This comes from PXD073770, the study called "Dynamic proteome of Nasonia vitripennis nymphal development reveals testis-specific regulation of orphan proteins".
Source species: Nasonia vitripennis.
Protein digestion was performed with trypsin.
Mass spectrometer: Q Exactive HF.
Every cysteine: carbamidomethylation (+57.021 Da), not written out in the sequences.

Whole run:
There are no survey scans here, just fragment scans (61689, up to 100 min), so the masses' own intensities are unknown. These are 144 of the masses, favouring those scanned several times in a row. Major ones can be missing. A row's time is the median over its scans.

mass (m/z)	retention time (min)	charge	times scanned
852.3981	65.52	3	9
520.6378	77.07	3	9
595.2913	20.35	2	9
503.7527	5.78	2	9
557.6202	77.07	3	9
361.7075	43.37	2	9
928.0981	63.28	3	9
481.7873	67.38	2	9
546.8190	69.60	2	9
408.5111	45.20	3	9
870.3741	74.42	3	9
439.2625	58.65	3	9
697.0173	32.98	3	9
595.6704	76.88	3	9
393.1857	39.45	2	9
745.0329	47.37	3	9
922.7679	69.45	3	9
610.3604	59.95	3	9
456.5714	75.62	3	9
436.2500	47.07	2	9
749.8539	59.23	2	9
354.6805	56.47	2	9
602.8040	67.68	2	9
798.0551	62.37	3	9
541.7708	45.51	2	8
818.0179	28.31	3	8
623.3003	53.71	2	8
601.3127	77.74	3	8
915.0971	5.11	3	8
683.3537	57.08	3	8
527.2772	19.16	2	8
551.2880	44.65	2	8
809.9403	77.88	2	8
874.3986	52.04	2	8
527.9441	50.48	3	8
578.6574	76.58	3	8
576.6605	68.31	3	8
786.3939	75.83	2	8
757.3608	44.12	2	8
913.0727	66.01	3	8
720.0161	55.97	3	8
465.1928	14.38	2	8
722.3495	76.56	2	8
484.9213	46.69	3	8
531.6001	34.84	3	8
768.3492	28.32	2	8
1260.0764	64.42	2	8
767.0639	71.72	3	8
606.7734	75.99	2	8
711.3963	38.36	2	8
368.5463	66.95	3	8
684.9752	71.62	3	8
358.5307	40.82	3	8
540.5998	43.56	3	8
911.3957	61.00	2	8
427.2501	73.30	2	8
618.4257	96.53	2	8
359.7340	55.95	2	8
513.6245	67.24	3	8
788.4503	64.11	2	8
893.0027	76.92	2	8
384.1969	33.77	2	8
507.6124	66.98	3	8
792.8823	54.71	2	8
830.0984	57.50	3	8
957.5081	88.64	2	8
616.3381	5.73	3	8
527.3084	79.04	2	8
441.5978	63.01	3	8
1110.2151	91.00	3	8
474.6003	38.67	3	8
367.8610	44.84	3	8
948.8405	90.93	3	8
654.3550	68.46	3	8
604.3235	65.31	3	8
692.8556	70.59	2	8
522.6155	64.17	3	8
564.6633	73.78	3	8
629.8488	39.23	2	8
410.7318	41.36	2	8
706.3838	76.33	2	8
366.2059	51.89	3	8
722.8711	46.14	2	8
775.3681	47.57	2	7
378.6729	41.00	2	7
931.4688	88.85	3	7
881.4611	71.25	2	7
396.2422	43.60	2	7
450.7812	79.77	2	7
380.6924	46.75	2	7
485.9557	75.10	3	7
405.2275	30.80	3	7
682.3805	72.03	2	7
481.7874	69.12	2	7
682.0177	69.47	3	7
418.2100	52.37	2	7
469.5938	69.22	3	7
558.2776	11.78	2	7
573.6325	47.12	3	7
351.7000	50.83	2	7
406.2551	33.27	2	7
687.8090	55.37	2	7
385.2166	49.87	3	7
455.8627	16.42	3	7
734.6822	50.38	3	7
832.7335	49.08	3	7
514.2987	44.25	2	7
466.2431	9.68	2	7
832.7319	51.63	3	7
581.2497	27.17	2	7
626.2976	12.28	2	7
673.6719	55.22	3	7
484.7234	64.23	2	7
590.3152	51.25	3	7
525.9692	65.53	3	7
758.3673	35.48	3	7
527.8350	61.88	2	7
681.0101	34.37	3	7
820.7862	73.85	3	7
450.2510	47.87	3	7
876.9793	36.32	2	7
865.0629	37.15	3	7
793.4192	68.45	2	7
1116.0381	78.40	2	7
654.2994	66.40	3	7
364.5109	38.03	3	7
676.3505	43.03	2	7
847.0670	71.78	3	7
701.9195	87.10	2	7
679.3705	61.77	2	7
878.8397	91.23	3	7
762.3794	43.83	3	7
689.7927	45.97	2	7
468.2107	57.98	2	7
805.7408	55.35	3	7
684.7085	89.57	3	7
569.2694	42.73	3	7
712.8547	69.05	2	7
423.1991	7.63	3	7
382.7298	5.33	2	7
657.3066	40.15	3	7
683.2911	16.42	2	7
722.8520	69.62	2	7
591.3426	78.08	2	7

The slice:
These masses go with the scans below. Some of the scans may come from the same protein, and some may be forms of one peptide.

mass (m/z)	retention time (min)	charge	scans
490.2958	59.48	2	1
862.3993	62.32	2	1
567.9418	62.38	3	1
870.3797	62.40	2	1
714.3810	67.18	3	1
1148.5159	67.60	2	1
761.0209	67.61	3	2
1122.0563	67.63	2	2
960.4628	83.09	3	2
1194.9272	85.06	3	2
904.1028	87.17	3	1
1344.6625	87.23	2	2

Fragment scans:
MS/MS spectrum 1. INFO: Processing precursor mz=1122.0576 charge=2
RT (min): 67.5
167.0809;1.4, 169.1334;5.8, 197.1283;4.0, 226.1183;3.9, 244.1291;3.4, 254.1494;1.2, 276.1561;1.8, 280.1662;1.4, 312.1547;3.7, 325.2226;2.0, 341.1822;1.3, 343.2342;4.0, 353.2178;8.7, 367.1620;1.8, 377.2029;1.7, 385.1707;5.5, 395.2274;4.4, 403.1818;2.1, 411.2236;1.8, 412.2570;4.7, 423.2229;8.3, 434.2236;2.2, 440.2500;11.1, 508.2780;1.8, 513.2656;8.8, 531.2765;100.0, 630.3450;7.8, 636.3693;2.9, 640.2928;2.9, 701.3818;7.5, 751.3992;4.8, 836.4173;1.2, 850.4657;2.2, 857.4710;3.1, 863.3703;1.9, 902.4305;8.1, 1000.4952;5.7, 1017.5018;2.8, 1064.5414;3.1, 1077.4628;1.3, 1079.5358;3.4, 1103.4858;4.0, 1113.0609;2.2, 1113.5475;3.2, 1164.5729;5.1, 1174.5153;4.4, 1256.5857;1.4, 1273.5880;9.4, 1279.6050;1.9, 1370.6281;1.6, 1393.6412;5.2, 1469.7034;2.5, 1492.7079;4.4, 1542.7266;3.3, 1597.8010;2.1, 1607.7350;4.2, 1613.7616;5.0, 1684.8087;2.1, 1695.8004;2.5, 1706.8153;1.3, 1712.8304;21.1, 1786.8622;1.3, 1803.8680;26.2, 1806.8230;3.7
Annotated peaks: 276.1561 y2 +EK, 377.2029 y3 +T, 434.2236 y4 +G, 531.2765 y5 +P, 630.3450 y6 +V, 701.3818 y7 +A, 857.4710 y9 +GV, 1017.5018 y10 +C, 1164.5729 y11 +F, 1279.6050 y12 +D, 1393.6412 y13 +N, 1492.7079 y14 +V, 1607.7350 y15 +D, 1706.8153 y16 +V, 1803.8680 y17 +P, 902.4305 y17++, 1000.4952 y19++ +PV, 1064.5414 y20++ +K, 244.1291 b2 +DK, 341.1822 b3 +P, 440.2500 b4 +V, 636.3693 b6 +PV, 751.3992 b7 +D, 850.4657 b8 +V, 1079.5358 b10 +ND, 1542.7266 b14, 1613.7616 b15 +A, 1712.8304 b16 +V, 513.2656 y5-H2O, 226.1183 b2-H2O, 423.2229 b4-NH3, 1695.8004 b16-NH3, 412.2570 a4, 1113.5475 precursor-NH3++, 169.1334 int PV-CO, 197.1283 int PV, 254.1494 int VPG, 312.1547 int PVD, 325.2226 int KPV, 385.1707 int PGTE, 411.2236 int VPVD, 508.2780 int PVPVD, 640.2928 int PVDVND
Call: DKPVPVDVNDFCGVAVPGTEK
P(correct): 99%
Could also be: none in contention
Protein: Peptidase S1 domain-containing protein (100114610, A0A7M7IQW6)

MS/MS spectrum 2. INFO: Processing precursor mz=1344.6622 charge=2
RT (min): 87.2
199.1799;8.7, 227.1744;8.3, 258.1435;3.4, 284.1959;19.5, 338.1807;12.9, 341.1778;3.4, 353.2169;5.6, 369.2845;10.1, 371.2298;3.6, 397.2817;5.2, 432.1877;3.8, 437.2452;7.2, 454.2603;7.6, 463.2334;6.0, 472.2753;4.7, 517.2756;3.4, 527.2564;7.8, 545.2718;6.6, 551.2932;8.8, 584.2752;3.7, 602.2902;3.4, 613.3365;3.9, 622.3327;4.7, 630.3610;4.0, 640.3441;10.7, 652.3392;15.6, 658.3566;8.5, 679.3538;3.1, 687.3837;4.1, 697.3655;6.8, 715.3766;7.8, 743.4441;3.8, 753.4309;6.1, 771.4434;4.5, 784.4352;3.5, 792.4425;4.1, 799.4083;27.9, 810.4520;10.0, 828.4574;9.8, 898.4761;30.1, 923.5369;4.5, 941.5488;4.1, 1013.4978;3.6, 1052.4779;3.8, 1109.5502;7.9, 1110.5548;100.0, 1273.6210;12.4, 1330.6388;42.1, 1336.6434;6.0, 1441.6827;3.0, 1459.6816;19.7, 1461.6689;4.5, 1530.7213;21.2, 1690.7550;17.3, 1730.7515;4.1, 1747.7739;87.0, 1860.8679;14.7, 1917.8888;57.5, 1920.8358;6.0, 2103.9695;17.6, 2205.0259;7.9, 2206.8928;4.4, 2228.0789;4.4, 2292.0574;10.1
Annotated peaks: 338.1807 y2 +YR, 437.2452 y3 +V, 551.2932 y4 +N, 652.3392 y5 +T, 799.4083 y6 +F, 898.4761 y7 +V, 1013.4978 y8 +D, 1110.5548 y9 +P, 1273.6210 y10 +Y, 1330.6388 y11 +G, 1459.6816 y12 +E, 1530.7213 y13 +A, 1690.7550 y14 +C, 1747.7739 y15 +G, 1860.8679 y16 +I, 1917.8888 y17 +G, 2103.9695 y18 +W, 1052.4779 y18++, 2205.0259 y19 +T, 2292.0574 y20 +S, 227.1744 b2 +LI, 284.1959 b3 +G, 397.2817 b4 +I, 771.4434 b7 +STW, 828.4574 b8 +G, 941.5488 b9 +I, 1441.6827 y12-H2O, 1730.7515 y15-NH3, 753.4309 b7-H2O, 810.4520 b8-H2O, 923.5369 b9-H2O, 199.1799 a2, 369.2845 a4, 743.4441 a7, 258.1435 int GIS, 371.2298 int IGIS, 432.1877 int STWG
Call: LIGISTWGIGCAEGYPDVFTNVYR
P(correct): 99%
Could also be: none in contention
Protein: Peptidase S1 domain-containing protein (100114610, A0A7M7IQW6)

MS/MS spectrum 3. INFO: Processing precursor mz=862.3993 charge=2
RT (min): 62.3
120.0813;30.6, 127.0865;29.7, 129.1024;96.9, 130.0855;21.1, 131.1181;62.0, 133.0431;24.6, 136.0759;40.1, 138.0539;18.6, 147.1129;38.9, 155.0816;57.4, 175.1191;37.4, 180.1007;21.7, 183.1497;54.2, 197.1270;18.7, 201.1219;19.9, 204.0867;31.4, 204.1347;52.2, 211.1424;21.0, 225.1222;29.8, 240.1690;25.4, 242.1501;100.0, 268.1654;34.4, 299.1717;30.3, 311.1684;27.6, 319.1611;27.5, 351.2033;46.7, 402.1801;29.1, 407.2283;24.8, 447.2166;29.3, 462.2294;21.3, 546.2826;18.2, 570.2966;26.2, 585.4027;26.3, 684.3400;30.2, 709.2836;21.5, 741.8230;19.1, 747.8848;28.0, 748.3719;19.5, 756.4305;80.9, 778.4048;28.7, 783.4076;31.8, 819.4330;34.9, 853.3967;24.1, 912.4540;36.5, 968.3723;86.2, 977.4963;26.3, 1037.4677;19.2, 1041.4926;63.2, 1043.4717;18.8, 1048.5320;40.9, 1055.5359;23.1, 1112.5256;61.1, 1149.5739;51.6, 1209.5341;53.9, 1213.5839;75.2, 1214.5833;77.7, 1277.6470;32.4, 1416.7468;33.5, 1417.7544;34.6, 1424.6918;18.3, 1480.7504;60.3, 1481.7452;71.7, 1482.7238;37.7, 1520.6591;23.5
Annotated peaks: 147.1129 y1 +K, 204.1347 y2 +G, 319.1611 y3 +D, 447.2166 y4 +Q, 546.2826 y5 +V, 756.4305 y7 +PL, 1037.4677 y10 +SGD[Cation:Na], 1209.5341 y12 +GD, 741.8230 y14++ +CI, 242.1501 b3 +AGL, 402.1801 b4 +C, 968.3723 b10, 1520.6591 b15, 129.1024 y1-H2O, 130.0855 y1-NH3, 853.3967 precursor-H2O++, 133.0431 C(cam) immonium
Call: AGLCIGDSGDPLVQDGK, carrying a sodium ion in place of a proton (+21.982 Da) at an undetermined site
P(correct): 90%
Could also be: none in contention
Protein: Peptidase S1 domain-containing protein (100114610, A0A7M7IQW6)

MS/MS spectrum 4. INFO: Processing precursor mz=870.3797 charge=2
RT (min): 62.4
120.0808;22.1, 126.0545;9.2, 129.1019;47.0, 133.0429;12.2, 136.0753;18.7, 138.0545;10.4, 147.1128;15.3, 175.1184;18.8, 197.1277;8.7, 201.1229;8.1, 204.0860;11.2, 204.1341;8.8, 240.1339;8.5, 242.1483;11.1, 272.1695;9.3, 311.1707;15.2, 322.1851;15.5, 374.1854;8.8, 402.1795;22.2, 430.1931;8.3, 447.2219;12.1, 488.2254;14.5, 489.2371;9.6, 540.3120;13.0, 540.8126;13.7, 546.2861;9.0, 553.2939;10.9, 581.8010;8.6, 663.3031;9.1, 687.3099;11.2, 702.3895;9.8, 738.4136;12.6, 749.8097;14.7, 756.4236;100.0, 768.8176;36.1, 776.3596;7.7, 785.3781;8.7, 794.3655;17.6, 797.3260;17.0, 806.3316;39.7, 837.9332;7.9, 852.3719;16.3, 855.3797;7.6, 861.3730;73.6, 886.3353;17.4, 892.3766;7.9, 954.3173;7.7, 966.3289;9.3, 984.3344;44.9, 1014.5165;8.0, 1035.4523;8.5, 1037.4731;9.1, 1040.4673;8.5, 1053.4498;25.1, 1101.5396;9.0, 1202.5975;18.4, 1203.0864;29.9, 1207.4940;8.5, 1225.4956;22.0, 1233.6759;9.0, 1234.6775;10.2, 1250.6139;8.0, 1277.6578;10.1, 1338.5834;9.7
Against scan 3, the neutral mass is about 15.96 Da heavier. Recurring here: that scan's b3, b4, y1, y2, y4, y5 and y7. Shifted by that mass, divided by the ion's charge: that scan's b10 to 984.3344, y10 to 1053.4498, y12 to 1225.4956, y14++ to 749.8097.
Annotated peaks: 147.1128 y1 +K, 204.1341 y2 +G, 447.2219 y4 +QD, 546.2861 y5 +V, 756.4236 y7 +PL, 1053.4498 y10 +SGD[Cation:Ca], 1225.4956 y12 +GD, 1338.5834 y13 +I, 749.8097 y14++ +C, 242.1483 b3 +AGL, 402.1795 b4 +C, 687.3099 b7 +IGD, 984.3344 b10 +SGD[Cation:Ca], 129.1019 y1-H2O, 430.1931 y4-NH3, 738.4136 y7-H2O, 892.3766 y8-NH3, 1207.4940 y12-H2O, 966.3289 b10-H2O, 374.1854 a4, 861.3730 precursor-H2O++, 553.2939 int PLVQD, 133.0429 C(cam) immonium
Call: AGLCIGDSGDPLVQDGK and a calcium ion in place of two protons (+37.947 Da), position not fixed by the fragments
P(correct): 90%
Could also be: none in contention
Protein: Peptidase S1 domain-containing protein (100114610, A0A7M7IQW6)

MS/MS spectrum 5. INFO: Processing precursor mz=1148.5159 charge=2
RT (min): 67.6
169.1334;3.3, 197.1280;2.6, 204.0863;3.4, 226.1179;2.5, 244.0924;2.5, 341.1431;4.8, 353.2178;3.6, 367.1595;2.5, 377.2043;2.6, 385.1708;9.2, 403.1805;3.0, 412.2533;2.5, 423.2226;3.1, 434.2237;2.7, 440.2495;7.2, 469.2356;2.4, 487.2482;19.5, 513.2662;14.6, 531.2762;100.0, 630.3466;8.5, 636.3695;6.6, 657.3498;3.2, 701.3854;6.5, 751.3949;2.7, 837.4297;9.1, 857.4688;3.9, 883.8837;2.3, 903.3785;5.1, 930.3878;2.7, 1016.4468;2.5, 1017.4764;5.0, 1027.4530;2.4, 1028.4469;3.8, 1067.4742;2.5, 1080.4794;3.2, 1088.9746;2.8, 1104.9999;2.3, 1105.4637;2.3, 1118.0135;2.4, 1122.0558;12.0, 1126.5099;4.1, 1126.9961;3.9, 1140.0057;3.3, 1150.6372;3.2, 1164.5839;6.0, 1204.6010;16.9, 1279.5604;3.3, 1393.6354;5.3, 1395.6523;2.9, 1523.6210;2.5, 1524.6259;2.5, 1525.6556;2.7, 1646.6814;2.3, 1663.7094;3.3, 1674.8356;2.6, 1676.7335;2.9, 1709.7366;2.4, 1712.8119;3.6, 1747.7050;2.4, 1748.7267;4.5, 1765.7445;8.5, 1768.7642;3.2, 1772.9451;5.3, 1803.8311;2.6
Compared with scan 1, the neutral mass is about 52.92 Da heavier. Shared peaks include scan 1's y3, y4, y5, y6, y7, y9, y11 and y13. Moved by the same mass: scan 1's b8 to 903.3785, b16 to 1765.7445.
Annotated peaks: 377.2043 y3 +TEK, 434.2237 y4 +G, 531.2762 y5 +P, 630.3466 y6 +V, 701.3854 y7 +A, 857.4688 y9 +GV, 1164.5839 y11 +FC, 1393.6354 y13 +ND, 440.2495 b4, 636.3695 b6 +PV, 903.3785 b8 +D[Cation:Fe]V, 1765.7445 b16, 513.2662 y5-H2O, 226.1179 b2-H2O, 423.2226 b4-NH3, 1747.7050 b16-H2O, 1748.7267 b16-NH3, 412.2533 a4, 1140.0057 precursor-NH3++, 169.1334 int PV-CO, 197.1280 int PV, 385.1708 int PGTE
Call: DKPVPVDVNDFCGVAVPGTEK and an iron(III) ion in place of three protons (+52.911 Da), position not fixed by the fragments
P(correct): 90%
Could also be: none in contention
Protein: Peptidase S1 domain-containing protein (100114610, A0A7M7IQW6)

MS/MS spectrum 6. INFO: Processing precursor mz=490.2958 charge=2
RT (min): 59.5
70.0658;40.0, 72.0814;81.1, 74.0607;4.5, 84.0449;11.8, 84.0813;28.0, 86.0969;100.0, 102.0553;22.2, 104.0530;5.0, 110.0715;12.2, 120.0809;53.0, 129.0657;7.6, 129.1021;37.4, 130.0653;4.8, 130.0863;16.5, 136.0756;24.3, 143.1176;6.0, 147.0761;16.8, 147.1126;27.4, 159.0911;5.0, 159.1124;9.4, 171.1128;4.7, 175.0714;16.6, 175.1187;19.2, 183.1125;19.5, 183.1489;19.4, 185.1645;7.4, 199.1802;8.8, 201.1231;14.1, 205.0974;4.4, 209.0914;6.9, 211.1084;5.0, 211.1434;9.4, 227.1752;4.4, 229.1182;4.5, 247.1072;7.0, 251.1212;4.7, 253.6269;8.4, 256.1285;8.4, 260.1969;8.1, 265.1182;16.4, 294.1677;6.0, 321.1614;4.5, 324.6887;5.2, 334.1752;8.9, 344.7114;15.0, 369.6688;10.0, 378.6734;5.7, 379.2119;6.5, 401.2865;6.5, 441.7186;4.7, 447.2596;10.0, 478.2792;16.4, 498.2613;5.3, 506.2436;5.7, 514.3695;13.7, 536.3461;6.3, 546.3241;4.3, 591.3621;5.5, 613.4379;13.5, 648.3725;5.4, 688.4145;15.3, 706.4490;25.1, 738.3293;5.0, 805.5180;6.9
Annotated peaks: 147.1126 y1 +K, 260.1969 y2 +I, 536.3461 y4 +YL, 706.4490 y6 +GI, 805.5180 y7 +V, 175.0714 b2 +SS, 129.1021 y1-H2O, 130.0863 y1-NH3, 256.1285 b3-H2O, 147.0761 a2, 334.1752 int GIY, 447.2596 int GIYL, 72.0814 V immonium, 84.0813 K-NH3 immonium, 86.0969 L/I immonium, 136.0756 Y immonium
Call: SSVGIYLIK
P(correct): 99%
Could also be: none in contention
Protein: BTB domain-containing protein (A0A7M7QL75)
Apparently also in the isolation window: RHPDYSVVLLLR, 3+, precursor 489.95. Ions: 175.1187 y1, 294.1677 b2, 401.2865 y3, 506.2436 b4, 514.3695 y4, 613.4379 y5

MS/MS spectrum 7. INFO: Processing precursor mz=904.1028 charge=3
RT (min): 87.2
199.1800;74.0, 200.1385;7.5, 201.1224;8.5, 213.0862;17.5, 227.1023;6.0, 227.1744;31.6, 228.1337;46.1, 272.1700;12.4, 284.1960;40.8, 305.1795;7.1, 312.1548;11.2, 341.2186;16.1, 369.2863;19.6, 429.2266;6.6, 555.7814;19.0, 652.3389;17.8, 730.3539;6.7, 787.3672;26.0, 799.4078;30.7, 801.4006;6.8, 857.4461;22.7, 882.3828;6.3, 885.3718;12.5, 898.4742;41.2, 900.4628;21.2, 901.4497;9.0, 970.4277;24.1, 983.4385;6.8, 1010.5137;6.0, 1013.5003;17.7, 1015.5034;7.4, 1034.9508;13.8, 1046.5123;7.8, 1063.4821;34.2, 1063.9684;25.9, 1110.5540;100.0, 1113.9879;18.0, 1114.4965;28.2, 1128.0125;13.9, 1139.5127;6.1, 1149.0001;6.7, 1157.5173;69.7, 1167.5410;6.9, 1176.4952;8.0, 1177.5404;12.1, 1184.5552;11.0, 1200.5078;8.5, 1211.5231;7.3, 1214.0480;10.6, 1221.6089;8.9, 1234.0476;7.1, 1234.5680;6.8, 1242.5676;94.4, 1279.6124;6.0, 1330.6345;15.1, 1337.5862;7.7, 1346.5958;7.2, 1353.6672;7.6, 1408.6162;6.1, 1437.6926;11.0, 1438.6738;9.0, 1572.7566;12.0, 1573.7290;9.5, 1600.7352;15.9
Compared with scan 2, the neutral mass is about 21.98 Da heavier. Shared peaks include that scan's b2, b3, y5, y6, y7, y8, y9 and y11. Moved by the same mass, divided by the ion's charge: scan 2's y18++ to 1063.4821.
Annotated peaks: 652.3389 y5, 799.4078 y6 +F, 898.4742 y7 +V, 1013.5003 y8 +D, 1110.5540 y9 +P, 555.7814 y9++, 1330.6345 y11 +GY, 885.3718 y15++, 970.4277 y17++ +GI, 1063.4821 y18++ +W, 1113.9879 y19++ +T, 1157.5173 y20++ +S, 1214.0480 y21++ +I, 1242.5676 y22++ +G, 227.1744 b2 +LI, 284.1960 b3 +G, 1437.6926 b14, 1600.7352 b15 +Y, 1149.0001 y20-NH3++, 1234.0476 y22-NH3++, 199.1800 a2, 201.1224 int IS, 213.0862 int PD, 228.1337 int GIG, 312.1548 int PDV, 1114.4965 y19++ 13C
Call: LIGISTWGIGCAEGYPDVFTNVYR with a sodium ion in place of a proton (+21.982 Da); the site is not settled
P(correct): 90%
Could also be: none in contention
Protein: Peptidase S1 domain-containing protein (100114610, A0A7M7IQW6)

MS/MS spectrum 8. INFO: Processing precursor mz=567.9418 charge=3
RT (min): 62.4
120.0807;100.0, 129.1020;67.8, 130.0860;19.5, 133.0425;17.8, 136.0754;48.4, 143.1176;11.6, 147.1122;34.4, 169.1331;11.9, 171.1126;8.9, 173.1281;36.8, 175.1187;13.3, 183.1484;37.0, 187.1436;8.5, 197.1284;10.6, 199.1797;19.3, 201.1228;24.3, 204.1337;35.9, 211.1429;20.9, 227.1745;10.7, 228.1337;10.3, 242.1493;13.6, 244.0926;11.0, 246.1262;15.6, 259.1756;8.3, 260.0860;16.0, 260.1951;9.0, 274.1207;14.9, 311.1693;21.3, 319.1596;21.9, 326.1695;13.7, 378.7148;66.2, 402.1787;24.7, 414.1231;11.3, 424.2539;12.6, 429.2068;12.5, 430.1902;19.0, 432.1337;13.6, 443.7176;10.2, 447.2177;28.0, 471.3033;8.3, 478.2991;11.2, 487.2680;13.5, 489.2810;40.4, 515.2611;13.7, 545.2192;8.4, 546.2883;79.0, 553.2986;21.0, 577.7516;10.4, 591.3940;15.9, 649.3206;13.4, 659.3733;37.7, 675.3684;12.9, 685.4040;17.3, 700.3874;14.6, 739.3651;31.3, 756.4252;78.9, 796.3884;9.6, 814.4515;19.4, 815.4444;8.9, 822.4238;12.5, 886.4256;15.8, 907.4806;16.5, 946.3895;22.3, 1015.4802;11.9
Relative to scan 3, the neutral mass is about 21.98 Da lighter. Recurring here: scan 3's b3, b4, y1, y2, y3, y4, y5 and y7. Moved by the same mass: that scan's b10 to 946.3895.
Annotated peaks: 147.1122 y1 +K, 204.1337 y2 +G, 319.1596 y3 +D, 447.2177 y4 +Q, 546.2883 y5 +V, 659.3733 y6 +L, 756.4252 y7 +P, 378.7148 y7++, 242.1493 b3 +AGL, 402.1787 b4 +C, 515.2611 b5 +I, 946.3895 b10, 129.1020 y1-H2O, 130.0860 y1-NH3, 429.2068 y4-H2O, 430.1902 y4-NH3, 487.2680 a5, 260.0860 int GDS, 326.1695 int DPL, 553.2986 int PLVQD, 133.0425 C(cam) immonium
Call: AGLCIGDSGDPLVQDGK
P(correct): 99%
Could also be: none in contention
Protein: Peptidase S1 domain-containing protein (100114610, A0A7M7IQW6)
Apparently also in the isolation window: KFNVPVEFGLM[Oxidation]SSTK, 3+, precursor 567.30. Ions: 489.2810 b4, 685.4040 b6, 739.3651 y7, 886.4256 y8

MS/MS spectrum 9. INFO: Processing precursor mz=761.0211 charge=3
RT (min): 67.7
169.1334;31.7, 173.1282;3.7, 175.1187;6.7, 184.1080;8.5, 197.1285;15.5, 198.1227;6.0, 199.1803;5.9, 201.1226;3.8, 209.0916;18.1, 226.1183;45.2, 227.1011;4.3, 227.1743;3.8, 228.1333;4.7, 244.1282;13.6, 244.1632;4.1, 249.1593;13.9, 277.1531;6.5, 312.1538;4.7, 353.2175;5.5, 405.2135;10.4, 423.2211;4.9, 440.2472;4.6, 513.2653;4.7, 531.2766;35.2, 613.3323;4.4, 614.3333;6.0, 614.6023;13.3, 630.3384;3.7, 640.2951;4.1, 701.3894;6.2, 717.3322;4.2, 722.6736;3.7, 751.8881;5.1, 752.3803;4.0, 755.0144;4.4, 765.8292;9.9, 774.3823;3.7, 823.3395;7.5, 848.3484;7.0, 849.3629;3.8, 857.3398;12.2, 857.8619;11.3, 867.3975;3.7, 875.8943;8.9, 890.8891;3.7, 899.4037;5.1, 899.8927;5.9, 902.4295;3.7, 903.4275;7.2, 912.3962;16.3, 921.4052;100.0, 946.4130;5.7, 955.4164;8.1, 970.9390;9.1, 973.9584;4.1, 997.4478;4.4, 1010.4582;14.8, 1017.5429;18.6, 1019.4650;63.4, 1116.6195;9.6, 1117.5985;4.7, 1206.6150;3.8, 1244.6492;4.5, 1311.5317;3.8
Annotated peaks: 531.2766 y5, 630.3384 y6 +V, 701.3894 y7 +A, 765.8292 y14++, 823.3395 y15++ +D, 921.4052 y17++ +PV, 970.9390 y18++ +V, 1019.4650 y19++ +P, 722.6736 y20+++ +K, 244.1282 b2 +DK, 440.2472 b4 +PV, 875.8943 b16++, 513.2653 y5-H2O, 912.3962 y17-H2O++, 1010.4582 y19-H2O++, 226.1183 b2-H2O, 227.1011 b2-NH3, 423.2211 b4-NH3, 755.0144 precursor-H2O+++, 169.1334 int PV-CO, 197.1285 int PV, 228.1333 int GVA, 312.1538 int PVD
Call: DKPVPVDVNDFCGVAVPGTEK, carrying a calcium ion in place of two protons (+37.947 Da) at an undetermined site
P(correct): 40%
Could also be: something unlisted [60%]
Protein: Peptidase S1 domain-containing protein (100114610, A0A7M7IQW6), if the peptide is right

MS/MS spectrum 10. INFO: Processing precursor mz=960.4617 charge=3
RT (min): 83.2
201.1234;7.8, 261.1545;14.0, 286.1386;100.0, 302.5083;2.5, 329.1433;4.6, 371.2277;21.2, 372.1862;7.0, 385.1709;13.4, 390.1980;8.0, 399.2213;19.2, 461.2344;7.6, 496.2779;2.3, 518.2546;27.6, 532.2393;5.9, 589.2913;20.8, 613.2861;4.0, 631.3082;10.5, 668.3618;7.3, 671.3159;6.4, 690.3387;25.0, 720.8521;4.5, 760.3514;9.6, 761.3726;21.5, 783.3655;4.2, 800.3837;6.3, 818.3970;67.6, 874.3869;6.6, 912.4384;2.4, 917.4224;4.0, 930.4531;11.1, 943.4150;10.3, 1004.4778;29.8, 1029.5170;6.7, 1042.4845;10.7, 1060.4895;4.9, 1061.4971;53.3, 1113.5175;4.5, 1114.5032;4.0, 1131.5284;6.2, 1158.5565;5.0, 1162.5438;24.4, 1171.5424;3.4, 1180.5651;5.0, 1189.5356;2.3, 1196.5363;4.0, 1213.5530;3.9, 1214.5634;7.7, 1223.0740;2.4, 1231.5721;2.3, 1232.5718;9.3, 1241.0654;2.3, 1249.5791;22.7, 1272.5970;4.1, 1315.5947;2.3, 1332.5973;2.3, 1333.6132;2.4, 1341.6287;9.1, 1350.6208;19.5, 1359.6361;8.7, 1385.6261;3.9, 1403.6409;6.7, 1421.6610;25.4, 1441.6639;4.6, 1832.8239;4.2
Annotated peaks: 261.1545 y2 +NK, 390.1980 y3 +E, 461.2344 y4 +A, 518.2546 y5 +G, 589.2913 y6 +A, 690.3387 y7 +T, 761.3726 y8 +A, 818.3970 y9 +G, 1004.4778 y10 +W, 1061.4971 y11 +G, 1162.5438 y12 +T, 1249.5791 y13 +S, 1350.6208 y14 +T, 1421.6610 y15 +A, 1241.0654 y25++, 286.1386 b3 +AVD, 399.2213 b4 +L, 496.2779 b5 +P, 668.3618 b7 +TA, 930.4531 b9 +DF, 1029.5170 b10 +V, 1158.5565 b11 +E, 1272.5970 b12 +N, 1359.6361 b13 +S, 372.1862 y3-H2O, 800.3837 y9-H2O, 1231.5721 y13-H2O, 1403.6409 y15-H2O, 1832.8239 y19-H2O, 917.4224 y19-NH3++, 912.4384 b9-H2O, 1341.6287 b13-H2O, 1441.6639 b14-NH3, 371.2277 a4, 329.1433 int AGAE, 385.1709 int PTAD, 532.2393 int PTADF, 631.3082 int PTADFV
Call: AVDLPTADFVENSVATSTGWGATAGAENK
P(correct): 99%
Could also be: none in contention
Protein: Peptidase S1 domain-containing protein (100114610, A0A7M7IQW6)

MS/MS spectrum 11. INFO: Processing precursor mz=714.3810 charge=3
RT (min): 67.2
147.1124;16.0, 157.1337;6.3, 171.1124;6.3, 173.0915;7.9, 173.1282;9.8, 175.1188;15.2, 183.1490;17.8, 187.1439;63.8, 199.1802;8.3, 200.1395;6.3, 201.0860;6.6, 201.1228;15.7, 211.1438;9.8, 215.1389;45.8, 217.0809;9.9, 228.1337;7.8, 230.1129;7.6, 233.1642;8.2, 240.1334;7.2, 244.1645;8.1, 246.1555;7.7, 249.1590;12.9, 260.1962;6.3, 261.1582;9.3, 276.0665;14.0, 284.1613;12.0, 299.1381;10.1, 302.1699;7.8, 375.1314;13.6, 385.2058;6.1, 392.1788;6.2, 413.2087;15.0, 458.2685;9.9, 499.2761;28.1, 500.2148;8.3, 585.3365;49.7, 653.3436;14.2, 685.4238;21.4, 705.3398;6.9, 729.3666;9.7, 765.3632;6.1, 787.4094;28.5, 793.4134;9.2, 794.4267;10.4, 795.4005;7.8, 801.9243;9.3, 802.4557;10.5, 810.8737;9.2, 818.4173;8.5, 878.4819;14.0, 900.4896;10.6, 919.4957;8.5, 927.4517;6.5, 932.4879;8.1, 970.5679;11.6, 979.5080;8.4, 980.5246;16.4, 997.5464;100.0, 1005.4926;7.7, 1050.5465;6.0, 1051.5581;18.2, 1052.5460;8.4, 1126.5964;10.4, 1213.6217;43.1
Annotated peaks: none
Call: unknown

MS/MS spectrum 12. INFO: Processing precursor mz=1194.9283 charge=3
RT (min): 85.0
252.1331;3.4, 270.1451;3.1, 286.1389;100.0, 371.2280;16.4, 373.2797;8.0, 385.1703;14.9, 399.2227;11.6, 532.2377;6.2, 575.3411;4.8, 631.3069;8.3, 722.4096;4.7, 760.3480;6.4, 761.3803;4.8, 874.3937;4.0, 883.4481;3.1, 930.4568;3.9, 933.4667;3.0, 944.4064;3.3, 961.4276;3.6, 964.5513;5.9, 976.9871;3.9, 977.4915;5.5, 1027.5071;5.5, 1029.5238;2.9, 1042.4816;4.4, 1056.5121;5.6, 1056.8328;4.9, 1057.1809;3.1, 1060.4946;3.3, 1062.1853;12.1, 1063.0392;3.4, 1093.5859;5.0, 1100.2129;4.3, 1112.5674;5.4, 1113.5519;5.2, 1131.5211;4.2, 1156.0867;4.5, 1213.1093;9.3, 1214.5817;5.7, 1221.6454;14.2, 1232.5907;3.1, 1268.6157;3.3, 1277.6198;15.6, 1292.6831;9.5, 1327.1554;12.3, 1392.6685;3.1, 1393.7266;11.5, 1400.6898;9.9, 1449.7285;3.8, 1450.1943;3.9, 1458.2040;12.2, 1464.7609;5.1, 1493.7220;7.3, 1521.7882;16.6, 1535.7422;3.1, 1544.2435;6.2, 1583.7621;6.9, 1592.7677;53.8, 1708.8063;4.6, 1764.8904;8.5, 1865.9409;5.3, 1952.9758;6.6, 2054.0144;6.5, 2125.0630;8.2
Compared with scan 10, this peptide measures about 703.40 Da heavier. Shared peaks include that scan's b3, b4, b9 and b10. Moved by the same mass: that scan's y2 to 964.5513 (y8 here), y3 to 1093.5859 (y9 here), y5 to 1221.6454 (y11 here), y6 to 1292.6831 (y12 here), y7 to 1393.7266 (y13 here).
Annotated peaks: 373.2797 y3 +LLK, 575.3411 y5 +SD, 722.4096 y6 +F, 964.5513 y8 +NK, 1093.5859 y9 +E, 1221.6454 y11 +GA, 1292.6831 y12 +A, 1393.7266 y13 +T, 1464.7609 y14 +A, 1521.7882 y15 +G, 1764.8904 y17 +GW, 1865.9409 y18 +T, 933.4667 y18++, 1952.9758 y19 +S, 976.9871 y19++, 2054.0144 y20 +T, 1027.5071 y20++, 2125.0630 y21 +A, 1063.0392 y21++, 1112.5674 y22++ +V, 1156.0867 y23++ +S, 1213.1093 y24++ +N, 1277.6198 y25++ +E, 1327.1554 y26++ +V, 1400.6898 y27++ +F, 1458.2040 y28++ +D, 1493.7220 y29++ +A, 1544.2435 y30++ +T, 1592.7677 y31++ +P, 286.1389 b3 +AVD, 399.2227 b4 +L, 930.4568 b9, 1029.5238 b10 +V, 1268.6157 y25-H2O++, 1535.7422 y30-NH3++, 1583.7621 y31-H2O++, 371.2280 a4, 252.1331 int PTA-H2O, 270.1451 int PTA, 385.1703 int PTAD, 532.2377 int PTADF, 631.3069 int PTADFV, 977.4915 y19++ 13C
Call: AVDLPTADFVENSVATSTGWGATAGAENKFSDLLK
P(correct): 99%
Could also be: none in contention
Protein: Peptidase S1 domain-containing protein (100114610, A0A7M7IQW6)

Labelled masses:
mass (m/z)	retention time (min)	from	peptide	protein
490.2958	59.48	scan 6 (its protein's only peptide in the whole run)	SSVGIYLIK	BTB domain-containing protein (A0A7M7QL75) (rests on one peptide)
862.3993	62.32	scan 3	AGLCIGDSGDPLVQDGK with a sodium ion in place of a proton (+21.982 Da) (unlocalised)	Peptidase S1 domain-containing protein (A0A7M7IQW6)
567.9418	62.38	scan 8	AGLCIGDSGDPLVQDGK	Peptidase S1 domain-containing protein (A0A7M7IQW6)
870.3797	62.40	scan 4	AGLCIGDSGDPLVQDGK, carrying a calcium ion in place of two protons (+37.947 Da) at an undetermined site	Peptidase S1 domain-containing protein (A0A7M7IQW6)
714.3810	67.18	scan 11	unknown	-
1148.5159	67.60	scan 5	DKPVPVDVNDFCGVAVPGTEK plus an iron(III) ion in place of three protons (+52.911 Da), site not determined	Peptidase S1 domain-containing protein (A0A7M7IQW6)
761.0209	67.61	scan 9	DKPVPVDVNDFCGVAVPGTEK and a calcium ion in place of two protons (+37.947 Da), position not fixed by the fragments (only a guess)	Peptidase S1 domain-containing protein (A0A7M7IQW6), if the peptide is right
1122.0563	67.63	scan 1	DKPVPVDVNDFCGVAVPGTEK	Peptidase S1 domain-containing protein (A0A7M7IQW6)
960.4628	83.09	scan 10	AVDLPTADFVENSVATSTGWGATAGAENK	Peptidase S1 domain-containing protein (A0A7M7IQW6)
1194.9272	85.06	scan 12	AVDLPTADFVENSVATSTGWGATAGAENKFSDLLK	Peptidase S1 domain-containing protein (A0A7M7IQW6)
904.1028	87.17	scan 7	LIGISTWGIGCAEGYPDVFTNVYR and a sodium ion in place of a proton (+21.982 Da), position not fixed by the fragments	Peptidase S1 domain-containing protein (A0A7M7IQW6)
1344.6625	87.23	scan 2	LIGISTWGIGCAEGYPDVFTNVYR	Peptidase S1 domain-containing protein (A0A7M7IQW6)

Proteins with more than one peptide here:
- Scans 1, 2, 3, 4, 5, 7, 8, 10 and 12: 5 peptides of Peptidase S1 domain-containing protein (100114610, A0A7M7IQW6). These scans cover residues 140-174 and 192-253 of its 262 residues. Scan 9 may belong here too.